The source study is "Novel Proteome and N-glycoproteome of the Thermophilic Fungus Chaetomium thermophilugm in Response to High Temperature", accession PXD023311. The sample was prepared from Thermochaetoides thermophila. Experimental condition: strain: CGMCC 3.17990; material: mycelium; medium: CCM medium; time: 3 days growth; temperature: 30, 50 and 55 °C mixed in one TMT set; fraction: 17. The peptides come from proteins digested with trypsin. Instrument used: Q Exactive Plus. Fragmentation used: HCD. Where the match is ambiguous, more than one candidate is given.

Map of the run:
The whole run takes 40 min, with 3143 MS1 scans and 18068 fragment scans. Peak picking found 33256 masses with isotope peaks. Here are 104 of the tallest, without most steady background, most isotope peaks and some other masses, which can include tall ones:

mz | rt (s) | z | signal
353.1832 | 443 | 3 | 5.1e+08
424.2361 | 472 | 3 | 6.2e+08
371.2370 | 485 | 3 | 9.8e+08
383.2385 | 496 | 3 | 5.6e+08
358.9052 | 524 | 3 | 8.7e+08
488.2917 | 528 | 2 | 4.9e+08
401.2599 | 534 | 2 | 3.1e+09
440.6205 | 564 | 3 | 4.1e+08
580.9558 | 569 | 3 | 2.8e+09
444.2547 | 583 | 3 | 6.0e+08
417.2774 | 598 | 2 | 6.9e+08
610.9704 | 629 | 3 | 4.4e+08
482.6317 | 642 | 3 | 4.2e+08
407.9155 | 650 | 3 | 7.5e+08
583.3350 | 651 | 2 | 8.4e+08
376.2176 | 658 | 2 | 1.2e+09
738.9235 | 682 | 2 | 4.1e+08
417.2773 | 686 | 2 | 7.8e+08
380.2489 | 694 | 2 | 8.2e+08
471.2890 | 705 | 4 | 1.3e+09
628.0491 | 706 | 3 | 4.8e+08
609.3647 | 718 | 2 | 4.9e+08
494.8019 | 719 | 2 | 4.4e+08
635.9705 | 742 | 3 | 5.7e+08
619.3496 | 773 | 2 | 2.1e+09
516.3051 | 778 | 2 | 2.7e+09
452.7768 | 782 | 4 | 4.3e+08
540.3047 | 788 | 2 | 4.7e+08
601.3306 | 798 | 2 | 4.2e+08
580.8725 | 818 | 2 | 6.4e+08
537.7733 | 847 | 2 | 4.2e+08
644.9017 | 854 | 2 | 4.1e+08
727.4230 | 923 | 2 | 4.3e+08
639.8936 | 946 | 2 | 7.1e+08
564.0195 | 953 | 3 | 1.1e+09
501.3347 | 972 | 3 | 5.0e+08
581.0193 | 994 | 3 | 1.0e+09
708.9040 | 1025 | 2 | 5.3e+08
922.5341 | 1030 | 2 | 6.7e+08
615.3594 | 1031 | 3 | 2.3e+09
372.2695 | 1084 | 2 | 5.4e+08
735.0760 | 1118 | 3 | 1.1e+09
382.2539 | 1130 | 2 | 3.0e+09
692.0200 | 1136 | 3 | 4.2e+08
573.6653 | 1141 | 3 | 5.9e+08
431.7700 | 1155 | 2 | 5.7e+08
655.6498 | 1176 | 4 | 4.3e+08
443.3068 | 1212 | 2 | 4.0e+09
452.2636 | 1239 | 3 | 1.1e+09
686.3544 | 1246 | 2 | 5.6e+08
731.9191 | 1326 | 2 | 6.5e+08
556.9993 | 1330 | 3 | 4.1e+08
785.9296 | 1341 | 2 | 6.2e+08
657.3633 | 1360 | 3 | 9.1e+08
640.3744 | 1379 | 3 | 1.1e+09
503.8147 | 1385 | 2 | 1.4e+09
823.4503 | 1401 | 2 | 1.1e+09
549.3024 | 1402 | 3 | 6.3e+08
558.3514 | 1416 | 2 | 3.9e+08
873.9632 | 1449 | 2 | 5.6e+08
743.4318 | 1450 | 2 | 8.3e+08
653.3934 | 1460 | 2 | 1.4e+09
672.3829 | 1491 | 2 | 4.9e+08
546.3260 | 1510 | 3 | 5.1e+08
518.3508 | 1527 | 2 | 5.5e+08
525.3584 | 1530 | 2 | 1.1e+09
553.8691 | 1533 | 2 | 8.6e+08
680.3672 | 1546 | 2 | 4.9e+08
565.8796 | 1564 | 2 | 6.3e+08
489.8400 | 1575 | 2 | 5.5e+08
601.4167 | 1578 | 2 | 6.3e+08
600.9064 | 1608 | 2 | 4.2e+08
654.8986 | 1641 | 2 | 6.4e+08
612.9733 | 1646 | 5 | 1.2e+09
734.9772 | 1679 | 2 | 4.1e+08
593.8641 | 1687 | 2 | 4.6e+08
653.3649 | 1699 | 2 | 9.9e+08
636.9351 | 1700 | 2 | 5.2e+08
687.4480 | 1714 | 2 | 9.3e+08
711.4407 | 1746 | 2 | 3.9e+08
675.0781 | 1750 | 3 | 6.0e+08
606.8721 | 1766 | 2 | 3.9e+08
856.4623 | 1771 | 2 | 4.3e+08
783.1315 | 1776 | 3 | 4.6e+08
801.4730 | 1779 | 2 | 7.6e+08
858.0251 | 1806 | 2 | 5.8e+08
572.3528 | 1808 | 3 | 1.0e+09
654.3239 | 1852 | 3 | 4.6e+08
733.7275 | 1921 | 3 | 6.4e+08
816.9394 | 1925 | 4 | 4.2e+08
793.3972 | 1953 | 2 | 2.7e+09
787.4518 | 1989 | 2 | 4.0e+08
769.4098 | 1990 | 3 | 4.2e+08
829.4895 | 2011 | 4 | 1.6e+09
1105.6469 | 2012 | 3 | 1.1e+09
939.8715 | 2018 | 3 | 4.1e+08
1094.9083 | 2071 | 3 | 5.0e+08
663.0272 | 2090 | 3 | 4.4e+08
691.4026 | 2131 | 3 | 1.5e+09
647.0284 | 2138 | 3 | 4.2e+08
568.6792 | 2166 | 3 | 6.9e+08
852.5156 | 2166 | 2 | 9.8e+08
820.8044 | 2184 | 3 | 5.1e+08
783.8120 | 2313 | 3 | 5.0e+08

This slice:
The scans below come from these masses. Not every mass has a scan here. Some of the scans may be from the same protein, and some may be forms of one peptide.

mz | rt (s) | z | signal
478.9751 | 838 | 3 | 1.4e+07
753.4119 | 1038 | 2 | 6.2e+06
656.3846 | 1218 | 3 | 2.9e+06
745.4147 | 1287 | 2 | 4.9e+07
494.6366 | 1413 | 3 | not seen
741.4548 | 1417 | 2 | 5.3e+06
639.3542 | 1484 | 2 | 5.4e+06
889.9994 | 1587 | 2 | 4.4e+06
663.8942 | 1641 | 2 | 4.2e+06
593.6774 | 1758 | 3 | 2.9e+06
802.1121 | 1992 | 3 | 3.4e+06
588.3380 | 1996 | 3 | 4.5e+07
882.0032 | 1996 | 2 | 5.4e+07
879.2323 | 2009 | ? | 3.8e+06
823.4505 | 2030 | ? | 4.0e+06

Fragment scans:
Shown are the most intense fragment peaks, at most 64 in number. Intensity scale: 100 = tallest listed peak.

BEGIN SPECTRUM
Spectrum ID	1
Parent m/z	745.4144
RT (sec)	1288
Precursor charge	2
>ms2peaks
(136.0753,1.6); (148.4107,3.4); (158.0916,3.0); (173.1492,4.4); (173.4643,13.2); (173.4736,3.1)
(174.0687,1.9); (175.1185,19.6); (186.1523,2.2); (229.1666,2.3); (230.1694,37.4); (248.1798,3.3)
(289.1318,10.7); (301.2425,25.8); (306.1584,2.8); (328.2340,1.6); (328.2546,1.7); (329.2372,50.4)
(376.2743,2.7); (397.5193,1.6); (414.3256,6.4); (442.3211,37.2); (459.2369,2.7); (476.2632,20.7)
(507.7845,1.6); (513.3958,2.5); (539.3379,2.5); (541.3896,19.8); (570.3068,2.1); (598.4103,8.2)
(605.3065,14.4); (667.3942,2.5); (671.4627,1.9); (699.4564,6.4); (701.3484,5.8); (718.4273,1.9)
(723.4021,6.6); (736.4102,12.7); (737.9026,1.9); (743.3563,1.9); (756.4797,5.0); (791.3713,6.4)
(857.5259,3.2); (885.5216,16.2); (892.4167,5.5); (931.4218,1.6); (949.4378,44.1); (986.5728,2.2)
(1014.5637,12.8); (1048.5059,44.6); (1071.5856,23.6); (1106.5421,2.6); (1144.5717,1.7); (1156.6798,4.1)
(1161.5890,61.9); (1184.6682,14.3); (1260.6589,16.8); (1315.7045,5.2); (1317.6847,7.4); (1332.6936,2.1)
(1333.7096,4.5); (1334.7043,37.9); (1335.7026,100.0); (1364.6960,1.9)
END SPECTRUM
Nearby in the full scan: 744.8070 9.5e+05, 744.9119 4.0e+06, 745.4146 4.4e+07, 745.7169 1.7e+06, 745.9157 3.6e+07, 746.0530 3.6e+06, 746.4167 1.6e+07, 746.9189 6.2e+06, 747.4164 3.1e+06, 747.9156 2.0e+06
Top hit: (+229.16)-VIVGTGEEGIMR, confident, 99%
Annotation: 1161.5890: y11, 329.2372: b1, 1048.5059: y10, 949.4378: y9, 230.1694: cleaved tag, 442.3211: b2, 301.2425: a1, 1071.5856: b9, 476.2632: y4, 541.3896: b3, 175.1185: y1, 885.5216: b7, 605.3065: y5, 1184.6682: b10, 1014.5637: b8, 736.4102: precursor-H2O^2+, 289.1318: y2-NH3, 598.4103: b4, 699.4564: b5, 414.3256: a2, 791.3713: y7, 892.4167: y8, 1315.7045: b11, 756.4797: b6, 1156.6798: a10, 857.5259: a7, 158.0916: y1-NH3, 306.1584: y2, 459.2369: y4-NH3, 513.3958: a3, 986.5728: a8, 671.4627: a5, 1144.5717: y11-NH3, 931.4218: y9-H2O

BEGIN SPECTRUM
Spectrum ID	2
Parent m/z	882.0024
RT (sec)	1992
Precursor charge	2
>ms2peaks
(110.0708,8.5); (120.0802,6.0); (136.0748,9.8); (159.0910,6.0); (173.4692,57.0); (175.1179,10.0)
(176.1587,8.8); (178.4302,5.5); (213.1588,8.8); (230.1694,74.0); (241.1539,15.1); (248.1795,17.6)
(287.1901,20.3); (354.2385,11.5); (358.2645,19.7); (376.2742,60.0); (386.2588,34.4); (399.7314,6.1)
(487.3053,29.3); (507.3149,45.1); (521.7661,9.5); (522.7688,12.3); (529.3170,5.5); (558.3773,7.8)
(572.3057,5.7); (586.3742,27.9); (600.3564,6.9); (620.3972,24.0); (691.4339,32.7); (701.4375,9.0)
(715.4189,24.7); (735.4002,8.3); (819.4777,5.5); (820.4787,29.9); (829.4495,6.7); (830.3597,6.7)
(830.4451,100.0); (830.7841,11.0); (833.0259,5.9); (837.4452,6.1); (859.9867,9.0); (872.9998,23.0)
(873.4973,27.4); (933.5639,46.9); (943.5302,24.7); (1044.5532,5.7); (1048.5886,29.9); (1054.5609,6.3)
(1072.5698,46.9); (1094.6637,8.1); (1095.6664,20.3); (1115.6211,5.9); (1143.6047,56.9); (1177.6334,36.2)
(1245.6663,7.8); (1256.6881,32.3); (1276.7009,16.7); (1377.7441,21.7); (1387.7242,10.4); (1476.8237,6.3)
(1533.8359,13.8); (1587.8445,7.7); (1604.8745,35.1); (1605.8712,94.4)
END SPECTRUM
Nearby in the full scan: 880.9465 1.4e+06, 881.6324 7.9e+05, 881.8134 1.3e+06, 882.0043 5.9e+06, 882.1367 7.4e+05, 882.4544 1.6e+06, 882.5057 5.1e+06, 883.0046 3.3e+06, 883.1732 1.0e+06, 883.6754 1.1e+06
Top hit: (+229.16)-GVTVEDIEAIMK(+229.16), confident, 99%
Annotation: 830.4451: b6, 230.1694: cleaved tag, 376.2742: y1, 1143.6047: b9, 933.5639: y6, 1072.5698: b8, 507.3149: y2, 1177.6334: y8, 386.2588: b2, 691.4339: y4, 1256.6881: b10, 1048.5886: y7, 820.4787: y5, 487.3053: b3, 586.3742: b4, 873.4973: precursor-NH3^2+, 943.5302: b7, 715.4189: b5, 620.3972: y3, 872.9998: precursor-H2O^2+, 1377.7441: y10, 287.1901: b1, 358.2645: a2, 1276.7009: y9, 1387.7242: b11, 558.3773: a4, 1476.8237: y11, 1054.5609: b8-H2O

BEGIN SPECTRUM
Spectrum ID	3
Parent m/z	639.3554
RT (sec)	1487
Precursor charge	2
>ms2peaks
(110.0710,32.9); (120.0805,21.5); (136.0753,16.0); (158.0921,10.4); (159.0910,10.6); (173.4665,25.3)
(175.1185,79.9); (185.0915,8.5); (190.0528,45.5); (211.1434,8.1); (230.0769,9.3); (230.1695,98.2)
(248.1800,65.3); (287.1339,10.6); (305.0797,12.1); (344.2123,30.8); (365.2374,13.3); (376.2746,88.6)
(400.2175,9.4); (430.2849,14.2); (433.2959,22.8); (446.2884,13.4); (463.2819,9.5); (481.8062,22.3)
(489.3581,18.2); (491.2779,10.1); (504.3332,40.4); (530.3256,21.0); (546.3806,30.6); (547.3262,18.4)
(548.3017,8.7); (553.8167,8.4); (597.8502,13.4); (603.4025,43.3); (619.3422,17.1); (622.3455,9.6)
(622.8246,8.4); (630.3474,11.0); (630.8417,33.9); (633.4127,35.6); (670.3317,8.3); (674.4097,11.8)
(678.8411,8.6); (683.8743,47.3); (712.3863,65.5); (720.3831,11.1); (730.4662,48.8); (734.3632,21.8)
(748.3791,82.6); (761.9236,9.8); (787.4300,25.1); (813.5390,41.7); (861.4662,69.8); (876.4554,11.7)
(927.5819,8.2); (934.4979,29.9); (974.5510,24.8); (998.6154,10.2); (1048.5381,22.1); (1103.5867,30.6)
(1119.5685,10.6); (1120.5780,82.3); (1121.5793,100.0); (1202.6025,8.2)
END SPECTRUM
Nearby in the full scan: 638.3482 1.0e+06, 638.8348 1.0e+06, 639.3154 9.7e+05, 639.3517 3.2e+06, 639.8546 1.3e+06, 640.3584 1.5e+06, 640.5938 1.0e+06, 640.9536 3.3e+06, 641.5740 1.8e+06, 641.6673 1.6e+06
Top hit: (+229.16)-NFGAELLER, confident, 99%
Annotation: 230.1695: cleaved tag, 748.3791: b5, 175.1185: y1, 861.4662: b6, 630.8417: precursor-NH3^2+, 344.2123: b1, 1103.5867: b8, 934.4979: y8, 787.4300: y7, 974.5510: b7, 120.0805: imm. F, 530.3256: y4, 619.3422: b4, 720.3831: a5, 630.3474: precursor-H2O^2+, 287.1339: y2-NH3, 158.0921: y1-NH3, 491.2779: b2, 463.2819: a2, 400.2175: y3-NH3, 548.3017: b3

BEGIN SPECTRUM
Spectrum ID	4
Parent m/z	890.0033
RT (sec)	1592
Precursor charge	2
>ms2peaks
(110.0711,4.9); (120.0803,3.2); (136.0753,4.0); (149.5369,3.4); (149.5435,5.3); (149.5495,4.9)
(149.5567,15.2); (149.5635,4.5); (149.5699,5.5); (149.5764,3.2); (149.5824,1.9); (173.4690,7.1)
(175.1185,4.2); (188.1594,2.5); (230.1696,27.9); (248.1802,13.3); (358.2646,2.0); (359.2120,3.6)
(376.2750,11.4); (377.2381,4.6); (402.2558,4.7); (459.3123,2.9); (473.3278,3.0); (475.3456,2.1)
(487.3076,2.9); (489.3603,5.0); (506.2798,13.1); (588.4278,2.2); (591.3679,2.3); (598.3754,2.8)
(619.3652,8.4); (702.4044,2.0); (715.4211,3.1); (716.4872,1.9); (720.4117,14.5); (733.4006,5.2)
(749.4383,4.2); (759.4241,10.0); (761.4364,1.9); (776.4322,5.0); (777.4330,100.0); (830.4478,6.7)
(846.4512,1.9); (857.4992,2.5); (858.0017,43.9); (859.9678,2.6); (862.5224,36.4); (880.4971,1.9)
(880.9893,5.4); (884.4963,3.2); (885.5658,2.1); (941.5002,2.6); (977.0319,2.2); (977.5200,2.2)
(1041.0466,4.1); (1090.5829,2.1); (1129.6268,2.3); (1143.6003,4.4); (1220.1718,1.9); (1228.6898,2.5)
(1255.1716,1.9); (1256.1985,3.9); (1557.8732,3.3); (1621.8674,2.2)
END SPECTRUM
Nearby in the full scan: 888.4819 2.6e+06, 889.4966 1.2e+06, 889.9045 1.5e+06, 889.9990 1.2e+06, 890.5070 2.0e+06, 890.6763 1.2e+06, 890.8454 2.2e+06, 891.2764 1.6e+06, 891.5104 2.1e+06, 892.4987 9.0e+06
Against scan 2, this peptide measures about 16.00 Da heavier. The peaks in common include scan 2's b3, b5, b6, b9 and y1.
Top hit: (+229.16)-GVTVEDIEAIM(+15.99)K(+229.16), probable, 85%
Annotation: 858.0017: precursor-CH4SO^2+, 230.1696: cleaved tag, 506.2798: y2-NH3, 376.2750: y1, 619.3652: y3-NH3, 830.4478: b6, 880.9893: precursor-H2O^2+, 1143.6003: b9, 715.4211: b5, 459.3123: a3, 487.3076: b3, 1228.6898: y9-CH4SO, 1129.6268: y8-CH4SO, 885.5658: y6-CH4SO, 358.2646: a2

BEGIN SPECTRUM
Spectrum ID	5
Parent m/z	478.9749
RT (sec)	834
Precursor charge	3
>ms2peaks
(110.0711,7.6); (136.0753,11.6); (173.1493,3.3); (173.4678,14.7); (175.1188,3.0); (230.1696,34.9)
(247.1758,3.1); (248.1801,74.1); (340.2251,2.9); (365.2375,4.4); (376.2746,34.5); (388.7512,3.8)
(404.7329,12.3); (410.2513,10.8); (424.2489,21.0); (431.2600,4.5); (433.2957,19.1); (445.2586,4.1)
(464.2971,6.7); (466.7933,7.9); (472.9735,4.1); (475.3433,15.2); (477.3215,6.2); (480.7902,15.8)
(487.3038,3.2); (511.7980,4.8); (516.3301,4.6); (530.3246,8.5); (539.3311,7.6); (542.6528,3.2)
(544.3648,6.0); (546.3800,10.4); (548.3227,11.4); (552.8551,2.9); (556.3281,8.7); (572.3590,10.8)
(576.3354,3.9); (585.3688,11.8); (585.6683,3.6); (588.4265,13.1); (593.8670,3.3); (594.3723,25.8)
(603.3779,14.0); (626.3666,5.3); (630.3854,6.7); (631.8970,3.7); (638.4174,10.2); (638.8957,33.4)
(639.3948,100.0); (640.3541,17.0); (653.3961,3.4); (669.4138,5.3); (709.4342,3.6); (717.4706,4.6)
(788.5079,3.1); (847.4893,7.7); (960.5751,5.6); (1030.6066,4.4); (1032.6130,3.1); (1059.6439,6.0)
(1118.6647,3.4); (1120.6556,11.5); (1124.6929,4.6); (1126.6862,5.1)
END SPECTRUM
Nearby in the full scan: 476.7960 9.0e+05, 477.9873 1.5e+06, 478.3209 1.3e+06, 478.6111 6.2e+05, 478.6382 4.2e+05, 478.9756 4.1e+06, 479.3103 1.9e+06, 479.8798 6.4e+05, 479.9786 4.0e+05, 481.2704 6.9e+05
Top hit: no confident match

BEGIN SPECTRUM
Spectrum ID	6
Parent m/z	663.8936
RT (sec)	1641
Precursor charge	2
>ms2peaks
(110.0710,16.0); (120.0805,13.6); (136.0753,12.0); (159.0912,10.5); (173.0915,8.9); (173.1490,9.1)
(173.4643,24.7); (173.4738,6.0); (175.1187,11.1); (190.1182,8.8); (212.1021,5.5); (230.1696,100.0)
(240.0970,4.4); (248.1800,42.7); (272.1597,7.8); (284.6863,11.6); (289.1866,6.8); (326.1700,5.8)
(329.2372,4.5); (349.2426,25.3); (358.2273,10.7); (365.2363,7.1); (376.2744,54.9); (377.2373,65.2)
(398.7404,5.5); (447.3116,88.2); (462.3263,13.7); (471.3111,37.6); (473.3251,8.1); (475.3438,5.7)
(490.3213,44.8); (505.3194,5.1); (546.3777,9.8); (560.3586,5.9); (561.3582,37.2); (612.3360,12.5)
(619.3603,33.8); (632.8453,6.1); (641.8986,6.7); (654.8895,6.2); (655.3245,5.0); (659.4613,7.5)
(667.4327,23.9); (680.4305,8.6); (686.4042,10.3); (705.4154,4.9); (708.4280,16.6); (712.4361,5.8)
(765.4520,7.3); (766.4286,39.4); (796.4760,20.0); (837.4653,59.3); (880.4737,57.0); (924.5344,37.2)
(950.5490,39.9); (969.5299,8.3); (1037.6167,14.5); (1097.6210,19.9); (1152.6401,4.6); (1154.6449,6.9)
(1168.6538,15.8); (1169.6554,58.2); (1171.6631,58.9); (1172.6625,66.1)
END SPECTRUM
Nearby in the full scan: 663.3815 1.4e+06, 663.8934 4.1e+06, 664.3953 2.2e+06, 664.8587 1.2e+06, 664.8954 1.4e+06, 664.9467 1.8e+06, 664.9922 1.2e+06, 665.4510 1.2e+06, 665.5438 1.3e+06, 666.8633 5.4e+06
Top hit: (+229.16)-FIAFGDAK(+229.16), confident, 99%
Annotation: 230.1696: cleaved tag, 447.3116: y2, 377.2373: b1, 837.4653: y6, 880.4737: b6, 376.2744: y1, 490.3213: b2, 950.5490: y7, 766.4286: y5, 561.3582: b3, 619.3603: y4, 349.2426: a1, 708.4280: b4, 462.3263: a2, 120.0805: imm. F, 680.4305: a4, 765.4520: b5, 654.8895: precursor-H2O^2+

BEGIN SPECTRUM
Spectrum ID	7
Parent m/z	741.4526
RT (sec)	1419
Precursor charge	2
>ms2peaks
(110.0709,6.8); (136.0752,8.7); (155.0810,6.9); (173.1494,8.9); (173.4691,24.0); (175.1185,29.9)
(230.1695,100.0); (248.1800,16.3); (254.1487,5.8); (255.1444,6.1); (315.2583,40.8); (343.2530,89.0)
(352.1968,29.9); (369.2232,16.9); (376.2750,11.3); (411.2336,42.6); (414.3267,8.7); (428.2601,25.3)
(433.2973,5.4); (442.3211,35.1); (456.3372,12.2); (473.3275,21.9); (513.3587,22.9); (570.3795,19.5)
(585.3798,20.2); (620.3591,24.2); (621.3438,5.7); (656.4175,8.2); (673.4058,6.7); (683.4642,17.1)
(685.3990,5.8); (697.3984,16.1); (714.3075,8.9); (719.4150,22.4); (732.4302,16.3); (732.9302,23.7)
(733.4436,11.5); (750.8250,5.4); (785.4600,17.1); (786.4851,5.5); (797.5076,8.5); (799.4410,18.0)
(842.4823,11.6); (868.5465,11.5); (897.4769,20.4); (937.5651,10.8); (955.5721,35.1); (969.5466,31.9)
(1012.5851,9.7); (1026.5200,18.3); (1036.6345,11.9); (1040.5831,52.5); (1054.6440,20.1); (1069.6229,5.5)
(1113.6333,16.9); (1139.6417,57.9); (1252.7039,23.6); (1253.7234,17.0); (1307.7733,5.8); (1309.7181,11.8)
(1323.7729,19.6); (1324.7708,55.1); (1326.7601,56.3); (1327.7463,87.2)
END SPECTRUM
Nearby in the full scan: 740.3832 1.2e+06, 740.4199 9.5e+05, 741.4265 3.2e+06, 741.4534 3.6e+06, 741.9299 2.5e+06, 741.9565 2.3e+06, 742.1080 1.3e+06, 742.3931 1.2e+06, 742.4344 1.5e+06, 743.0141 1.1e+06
Top hit: (+229.16)-LVAGINASVPGVR, confident, 99%
Annotation: 230.1695: cleaved tag, 343.2530: b1, 1139.6417: y12, 1040.5831: y11, 411.2336: y4-NH3, 315.2583: a1, 442.3211: b2, 955.5721: b8, 969.5466: y10, 175.1185: y1, 428.2601: y4, 513.3587: b3, 1054.6440: b9, 570.3795: b4, 799.4410: y8, 683.4642: b5, 1036.6345: b9-H2O, 868.5465: b7, 937.5651: b8-H2O, 414.3267: a2, 797.5076: b6, 155.0810: PG internal, 685.3990: y7, 254.1487: VPG internal

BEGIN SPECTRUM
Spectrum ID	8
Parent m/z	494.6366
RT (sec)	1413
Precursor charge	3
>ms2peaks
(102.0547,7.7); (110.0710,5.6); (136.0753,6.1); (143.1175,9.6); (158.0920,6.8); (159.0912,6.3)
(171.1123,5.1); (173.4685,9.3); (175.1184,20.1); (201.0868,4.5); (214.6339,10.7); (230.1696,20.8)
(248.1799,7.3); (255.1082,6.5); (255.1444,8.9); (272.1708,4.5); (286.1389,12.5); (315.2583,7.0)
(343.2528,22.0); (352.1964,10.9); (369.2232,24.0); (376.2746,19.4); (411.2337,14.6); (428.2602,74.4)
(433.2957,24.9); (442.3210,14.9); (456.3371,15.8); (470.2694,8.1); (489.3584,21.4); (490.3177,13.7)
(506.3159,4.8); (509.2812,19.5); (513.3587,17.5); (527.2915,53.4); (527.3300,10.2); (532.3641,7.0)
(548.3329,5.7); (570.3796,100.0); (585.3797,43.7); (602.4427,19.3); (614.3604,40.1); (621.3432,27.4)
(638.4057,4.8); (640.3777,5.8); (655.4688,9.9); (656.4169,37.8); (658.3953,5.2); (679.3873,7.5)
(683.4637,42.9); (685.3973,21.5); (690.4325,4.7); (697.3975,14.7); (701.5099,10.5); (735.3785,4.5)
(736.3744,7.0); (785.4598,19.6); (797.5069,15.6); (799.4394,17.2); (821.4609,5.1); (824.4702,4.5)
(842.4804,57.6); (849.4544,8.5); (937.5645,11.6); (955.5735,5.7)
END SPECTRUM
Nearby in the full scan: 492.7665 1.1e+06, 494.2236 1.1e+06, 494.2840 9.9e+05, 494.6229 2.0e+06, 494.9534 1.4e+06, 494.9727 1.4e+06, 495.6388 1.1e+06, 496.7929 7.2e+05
The same neutral mass as scan 7, at another charge and at about the same time. The peaks in common include scan 7's b4, b5, b6, b8, y1, y4, y7 and y8.
Top hit: (+229.16)-LVAGINASVPGVR, confident, 99%
Annotation: 570.3796: b4, 428.2602: y4, 683.4637: b5, 614.3604: y6, 343.2528: b1, 685.3973: y7, 230.1696: cleaved tag, 175.1184: y1, 513.3587: b3, 799.4394: y8, 797.5069: b6, 442.3210: b2, 411.2337: y4-NH3, 937.5645: b8-H2O, 214.6339: y4^2+, 527.3300: y5, 655.4688: a5, 143.1175: VA-CO internal, 315.2583: a1, 158.0920: y1-NH3, 955.5735: b8, 171.1123: VA internal

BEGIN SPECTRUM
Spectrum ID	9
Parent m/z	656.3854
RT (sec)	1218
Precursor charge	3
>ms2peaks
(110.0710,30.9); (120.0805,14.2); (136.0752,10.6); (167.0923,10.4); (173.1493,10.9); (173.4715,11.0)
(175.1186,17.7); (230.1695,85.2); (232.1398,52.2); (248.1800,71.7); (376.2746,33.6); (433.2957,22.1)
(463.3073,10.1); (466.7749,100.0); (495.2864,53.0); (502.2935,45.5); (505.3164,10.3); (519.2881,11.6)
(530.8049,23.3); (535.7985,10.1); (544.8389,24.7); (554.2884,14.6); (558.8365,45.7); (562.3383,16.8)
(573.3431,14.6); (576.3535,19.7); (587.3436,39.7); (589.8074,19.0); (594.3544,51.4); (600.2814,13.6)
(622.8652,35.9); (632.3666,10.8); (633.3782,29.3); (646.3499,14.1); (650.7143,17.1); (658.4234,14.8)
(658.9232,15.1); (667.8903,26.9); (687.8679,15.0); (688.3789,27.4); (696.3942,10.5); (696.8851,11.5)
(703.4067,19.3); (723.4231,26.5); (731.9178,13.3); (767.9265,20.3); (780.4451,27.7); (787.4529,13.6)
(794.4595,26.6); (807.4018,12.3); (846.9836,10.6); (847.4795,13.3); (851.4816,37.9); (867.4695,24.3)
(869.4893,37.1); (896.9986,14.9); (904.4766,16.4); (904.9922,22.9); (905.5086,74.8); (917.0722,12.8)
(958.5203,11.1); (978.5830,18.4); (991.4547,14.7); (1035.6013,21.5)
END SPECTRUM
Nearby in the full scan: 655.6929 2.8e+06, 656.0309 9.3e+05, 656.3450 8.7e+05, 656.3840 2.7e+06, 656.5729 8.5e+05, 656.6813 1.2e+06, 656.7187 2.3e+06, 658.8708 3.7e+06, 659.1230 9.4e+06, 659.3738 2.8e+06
Top hit: (+229.16)-TK(+229.16)EDAIAFAE(+57.02)K(+229.16), possible, 60%; or (+229.16)-TK(+229.16)E(+57.02)DAIAFAEK(+229.16), unlikely, 5%; or (+229.16)-TK(+229.16)ED(+57.02)AIAFAEK(+229.16), unlikely, 5%
Localization is not certain.
Annotation for the leading candidate: 466.7749: b4^2+, 230.1695: cleaved tag, 594.3544: b7^2+, 558.8365: b6^2+, 502.2935: b5^2+, 851.4816: y5, 376.2746: y1, 633.3782: y3, 780.4451: y4, 667.8903: b8^2+, 1035.6013: y7, 703.4067: b9^2+, 650.7143: precursor-NH3^3+, 562.3383: y2, 120.0805: imm. F

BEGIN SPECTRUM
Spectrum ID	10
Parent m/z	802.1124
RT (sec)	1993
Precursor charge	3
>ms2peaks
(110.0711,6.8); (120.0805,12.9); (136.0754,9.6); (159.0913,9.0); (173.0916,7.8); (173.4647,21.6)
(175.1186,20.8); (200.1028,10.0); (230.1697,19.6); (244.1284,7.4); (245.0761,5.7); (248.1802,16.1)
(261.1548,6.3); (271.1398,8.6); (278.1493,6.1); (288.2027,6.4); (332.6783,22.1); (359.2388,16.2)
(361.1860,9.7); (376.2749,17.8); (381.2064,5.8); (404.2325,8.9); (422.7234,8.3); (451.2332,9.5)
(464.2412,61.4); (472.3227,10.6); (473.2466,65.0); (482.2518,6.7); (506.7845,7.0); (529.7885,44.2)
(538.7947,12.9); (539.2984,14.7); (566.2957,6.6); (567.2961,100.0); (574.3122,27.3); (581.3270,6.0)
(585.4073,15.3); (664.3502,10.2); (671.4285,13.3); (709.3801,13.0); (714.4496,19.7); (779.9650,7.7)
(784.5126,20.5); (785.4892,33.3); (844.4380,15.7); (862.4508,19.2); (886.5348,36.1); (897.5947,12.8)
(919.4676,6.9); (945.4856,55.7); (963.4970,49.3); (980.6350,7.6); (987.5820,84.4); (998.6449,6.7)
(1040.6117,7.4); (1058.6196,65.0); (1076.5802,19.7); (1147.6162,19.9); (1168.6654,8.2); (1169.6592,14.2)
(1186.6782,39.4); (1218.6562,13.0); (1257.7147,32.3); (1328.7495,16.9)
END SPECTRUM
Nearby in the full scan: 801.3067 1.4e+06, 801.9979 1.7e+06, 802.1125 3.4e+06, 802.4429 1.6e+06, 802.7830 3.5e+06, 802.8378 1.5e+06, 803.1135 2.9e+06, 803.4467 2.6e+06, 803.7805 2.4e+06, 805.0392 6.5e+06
Top hit: (+229.16)-SSYPPTTLAAQATTAELLALR, confident, 99%
Annotation: 567.2961: b3, 987.5820: y9, 1058.6196: y10, 945.4856: b7-H2O, 963.4970: b7, 1186.6782: y11, 886.5348: y8, 785.4892: y7, 1257.7147: y12, 175.1186: y1, 1147.6162: b9, 1076.5802: b8, 714.4496: y6, 230.1697: cleaved tag, 862.4508: b6, 1328.7495: y13, 359.2388: y3, 844.4380: b6-H2O, 585.4073: y5, 539.2984: a3, 1169.6592: y11-NH3, 1218.6562: b10, 472.3227: y4, 664.3502: b4, 200.1028: AQ internal, 136.0754: imm. Y, 404.2325: b2, 271.1398: AAQ internal, 1168.6654: y11-H2O, 173.0916: AT internal, 1040.6117: y10-H2O, 288.2027: y2, 581.3270: PPTTLA internal

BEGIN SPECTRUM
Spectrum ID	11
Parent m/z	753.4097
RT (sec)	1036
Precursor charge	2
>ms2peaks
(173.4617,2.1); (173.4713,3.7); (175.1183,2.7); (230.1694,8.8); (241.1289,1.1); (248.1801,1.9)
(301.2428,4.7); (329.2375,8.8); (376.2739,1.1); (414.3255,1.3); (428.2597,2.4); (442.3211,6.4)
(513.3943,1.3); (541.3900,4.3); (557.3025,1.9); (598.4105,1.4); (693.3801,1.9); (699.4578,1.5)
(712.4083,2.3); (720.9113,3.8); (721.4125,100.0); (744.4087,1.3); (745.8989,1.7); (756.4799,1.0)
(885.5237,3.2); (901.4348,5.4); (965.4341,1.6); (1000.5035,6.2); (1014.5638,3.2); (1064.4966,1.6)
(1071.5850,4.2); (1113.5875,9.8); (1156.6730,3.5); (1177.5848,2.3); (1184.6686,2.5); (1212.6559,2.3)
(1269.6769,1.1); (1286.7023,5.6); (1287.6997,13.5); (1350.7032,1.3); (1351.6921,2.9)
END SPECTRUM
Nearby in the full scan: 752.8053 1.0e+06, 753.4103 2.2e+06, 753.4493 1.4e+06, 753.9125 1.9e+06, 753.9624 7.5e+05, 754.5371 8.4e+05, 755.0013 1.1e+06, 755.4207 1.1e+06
Against scan 1, the neutral mass is about 15.99 Da heavier. Recurring here: that scan's b4, b5, b6, b7, b8, b9, b10 and y1. Shifted by that mass: that scan's y9 to 965.4341, y10 to 1064.4966, y11 to 1177.5848.
Top hit: (+229.16)-VIVGTGEEGIM(+15.99)R, confident, 99%
Annotation: 721.4125: precursor-CH4SO^2+, 1113.5875: y11-CH4SO, 329.2375: b1, 230.1694: cleaved tag, 442.3211: b2, 1000.5035: y10-CH4SO, 901.4348: y9-CH4SO, 301.2428: a1, 541.3900: b3, 1071.5850: b9, 1156.6730: a10, 1014.5638: b8, 885.5237: b7, 175.1183: y1, 1184.6686: b10, 428.2597: y4-CH4SO, 1177.5848: y11, 557.3025: y5-CH4SO, 965.4341: y9, 1064.4966: y10, 699.4578: b5, 598.4105: b4, 414.3255: a2, 744.4087: precursor-H2O^2+, 513.3943: a3, 756.4799: b6

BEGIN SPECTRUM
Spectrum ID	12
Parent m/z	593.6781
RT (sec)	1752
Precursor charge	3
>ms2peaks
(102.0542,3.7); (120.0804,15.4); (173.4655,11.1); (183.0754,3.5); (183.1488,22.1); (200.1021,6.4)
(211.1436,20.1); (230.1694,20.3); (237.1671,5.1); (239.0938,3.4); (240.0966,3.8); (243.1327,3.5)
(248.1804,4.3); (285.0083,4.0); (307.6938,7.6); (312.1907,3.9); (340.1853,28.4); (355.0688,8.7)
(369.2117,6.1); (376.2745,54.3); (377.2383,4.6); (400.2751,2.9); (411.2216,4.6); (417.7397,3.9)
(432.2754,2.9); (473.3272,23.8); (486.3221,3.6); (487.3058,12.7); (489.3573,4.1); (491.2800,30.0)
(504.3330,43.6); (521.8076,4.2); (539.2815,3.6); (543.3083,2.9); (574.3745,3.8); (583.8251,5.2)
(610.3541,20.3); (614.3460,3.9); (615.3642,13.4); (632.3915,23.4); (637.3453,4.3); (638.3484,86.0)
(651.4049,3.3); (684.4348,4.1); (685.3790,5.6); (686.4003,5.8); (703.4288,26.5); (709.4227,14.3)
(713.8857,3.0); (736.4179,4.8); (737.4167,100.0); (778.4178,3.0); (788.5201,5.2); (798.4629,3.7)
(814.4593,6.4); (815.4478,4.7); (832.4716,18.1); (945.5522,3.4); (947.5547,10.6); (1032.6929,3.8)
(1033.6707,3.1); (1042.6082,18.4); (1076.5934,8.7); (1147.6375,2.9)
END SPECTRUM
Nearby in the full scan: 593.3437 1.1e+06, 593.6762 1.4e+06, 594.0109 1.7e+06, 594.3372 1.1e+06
Top hit: (+229.16)-FNFVPLEAQQK(+229.16), confident, 99%
Annotation: 737.4167: b4, 638.3484: b3, 376.2745: y1, 504.3330: y2, 491.2800: b2, 340.1853: PLE internal, 703.4288: y4, 632.3915: y3, 183.1488: PL-CO internal, 610.3541: a3, 230.1694: cleaved tag, 211.1436: PL internal, 1042.6082: y7, 832.4716: y5, 120.0804: imm. F, 709.4227: a4, 615.3642: y3-NH3, 487.3058: y2-NH3, 947.5547: b6, 1076.5934: b7, 200.1021: AQ internal, 814.4593: y5-H2O, 686.4003: y4-NH3, 815.4478: y5-NH3, 411.2216: PLEA internal, 377.2383: b1, 521.8076: y7^2+, 102.0542: imm. E, 539.2815: PLEAQ internal, 486.3221: y2-H2O, 243.1327: LE internal, 945.5522: y6, 1147.6375: b8

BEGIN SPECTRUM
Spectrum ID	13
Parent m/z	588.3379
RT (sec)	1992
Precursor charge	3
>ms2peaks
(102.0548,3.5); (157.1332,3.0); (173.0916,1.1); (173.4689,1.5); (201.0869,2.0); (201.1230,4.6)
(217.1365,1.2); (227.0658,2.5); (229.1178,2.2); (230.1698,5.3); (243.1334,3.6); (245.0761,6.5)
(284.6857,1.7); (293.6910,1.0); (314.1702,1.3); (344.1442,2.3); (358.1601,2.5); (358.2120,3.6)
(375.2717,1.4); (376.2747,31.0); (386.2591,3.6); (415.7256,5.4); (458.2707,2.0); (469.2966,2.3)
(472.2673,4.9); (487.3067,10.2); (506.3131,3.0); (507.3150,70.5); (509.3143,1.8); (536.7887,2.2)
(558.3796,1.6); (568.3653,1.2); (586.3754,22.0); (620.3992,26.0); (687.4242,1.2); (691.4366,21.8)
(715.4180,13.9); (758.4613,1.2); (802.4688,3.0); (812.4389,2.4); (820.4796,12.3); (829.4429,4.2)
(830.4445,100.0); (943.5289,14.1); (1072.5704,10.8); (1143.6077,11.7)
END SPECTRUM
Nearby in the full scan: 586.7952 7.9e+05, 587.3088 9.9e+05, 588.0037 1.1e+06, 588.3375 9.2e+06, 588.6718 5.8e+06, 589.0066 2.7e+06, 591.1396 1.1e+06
Same neutral mass as scan 2, at another charge and at about the same time. Recurring here: scan 2's b7, b8, b9, y1, y2, y3, y4 and y5.
Top hit: (+229.16)-GVTVEDIEAIMK(+229.16), confident, 99%
Annotation: 830.4445: b6, 507.3150: y2, 376.2747: y1, 620.3992: y3, 586.3754: b4, 691.4366: y4, 943.5289: b7, 715.4180: b5, 820.4796: y5, 1143.6077: b9, 1072.5704: b8, 487.3067: b3, 245.0761: ED internal, 230.1698: cleaved tag, 201.1230: VT internal, 243.1334: IE internal, 386.2591: b2, 102.0548: imm. E, 802.4688: y5-H2O, 358.1601: EDI internal, 227.0658: ED-H2O internal, 812.4389: b6-H2O, 469.2966: b3-H2O, 344.1442: VED internal, 229.1178: VE internal, 201.0869: EA internal, 558.3796: a4, 314.1702: IEA internal, 687.4242: a5, 568.3653: b4-H2O, 173.0916: EA-CO internal

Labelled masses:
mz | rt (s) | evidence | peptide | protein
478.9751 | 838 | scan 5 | not assigned | -
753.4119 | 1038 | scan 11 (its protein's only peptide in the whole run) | (+229.16)-VIVGTGEEGIM(+15.99)R | catechol O-methyltransferase (G0S7X6) (rests on one peptide)
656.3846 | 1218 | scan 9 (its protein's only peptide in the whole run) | (+229.16)-TK(+229.16)EDAIAFAE(+57.02)K(+229.16) (uncertain) | NADH dehydrogenase [ubiquinone] iron-sulfur protein 4, mitochondrial (G0S3Y7), if the peptide is right (rests on one peptide)
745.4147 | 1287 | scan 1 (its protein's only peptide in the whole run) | (+229.16)-VIVGTGEEGIMR | catechol O-methyltransferase (G0S7X6) (rests on one peptide)
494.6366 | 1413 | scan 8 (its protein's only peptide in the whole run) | (+229.16)-LVAGINASVPGVR | Vacuolar protein sorting-associated protein 45 (G0S539) (rests on one peptide)
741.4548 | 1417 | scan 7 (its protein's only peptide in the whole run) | (+229.16)-LVAGINASVPGVR | Vacuolar protein sorting-associated protein 45 (G0S539) (rests on one peptide)
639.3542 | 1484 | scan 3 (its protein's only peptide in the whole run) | (+229.16)-NFGAELLER | TATA-binding protein-associated factor mot1 (G0S6C0) (rests on one peptide)
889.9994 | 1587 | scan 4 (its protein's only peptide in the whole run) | (+229.16)-GVTVEDIEAIM(+15.99)K(+229.16) | Glutamate dehydrogenase (G0S7F6) (rests on one peptide)
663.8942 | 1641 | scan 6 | (+229.16)-FIAFGDAK(+229.16) | 3-oxoacyl-[acyl-carrier-protein] synthase (G0S5Q6)
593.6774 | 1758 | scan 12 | (+229.16)-FNFVPLEAQQK(+229.16) | 3-oxoacyl-[acyl-carrier-protein] synthase (G0S5Q6)
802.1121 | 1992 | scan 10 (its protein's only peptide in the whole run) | (+229.16)-SSYPPTTLAAQATTAELLALR | Gag1-like clamp domain-containing protein (G0RY03) (rests on one peptide)
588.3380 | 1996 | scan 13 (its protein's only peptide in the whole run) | (+229.16)-GVTVEDIEAIMK(+229.16) | Glutamate dehydrogenase (G0S7F6) (rests on one peptide)
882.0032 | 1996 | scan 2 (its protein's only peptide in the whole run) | (+229.16)-GVTVEDIEAIMK(+229.16) | Glutamate dehydrogenase (G0S7F6) (rests on one peptide)
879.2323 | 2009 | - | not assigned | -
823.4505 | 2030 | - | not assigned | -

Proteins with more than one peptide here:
- Scans 6 and 12: 2 peptides of 3-oxoacyl-[acyl-carrier-protein] synthase (CTHT_0025110, G0S5Q6, Chaetomium thermophilum). These scans cover residues 198-205 and 405-415 of its 440 residues.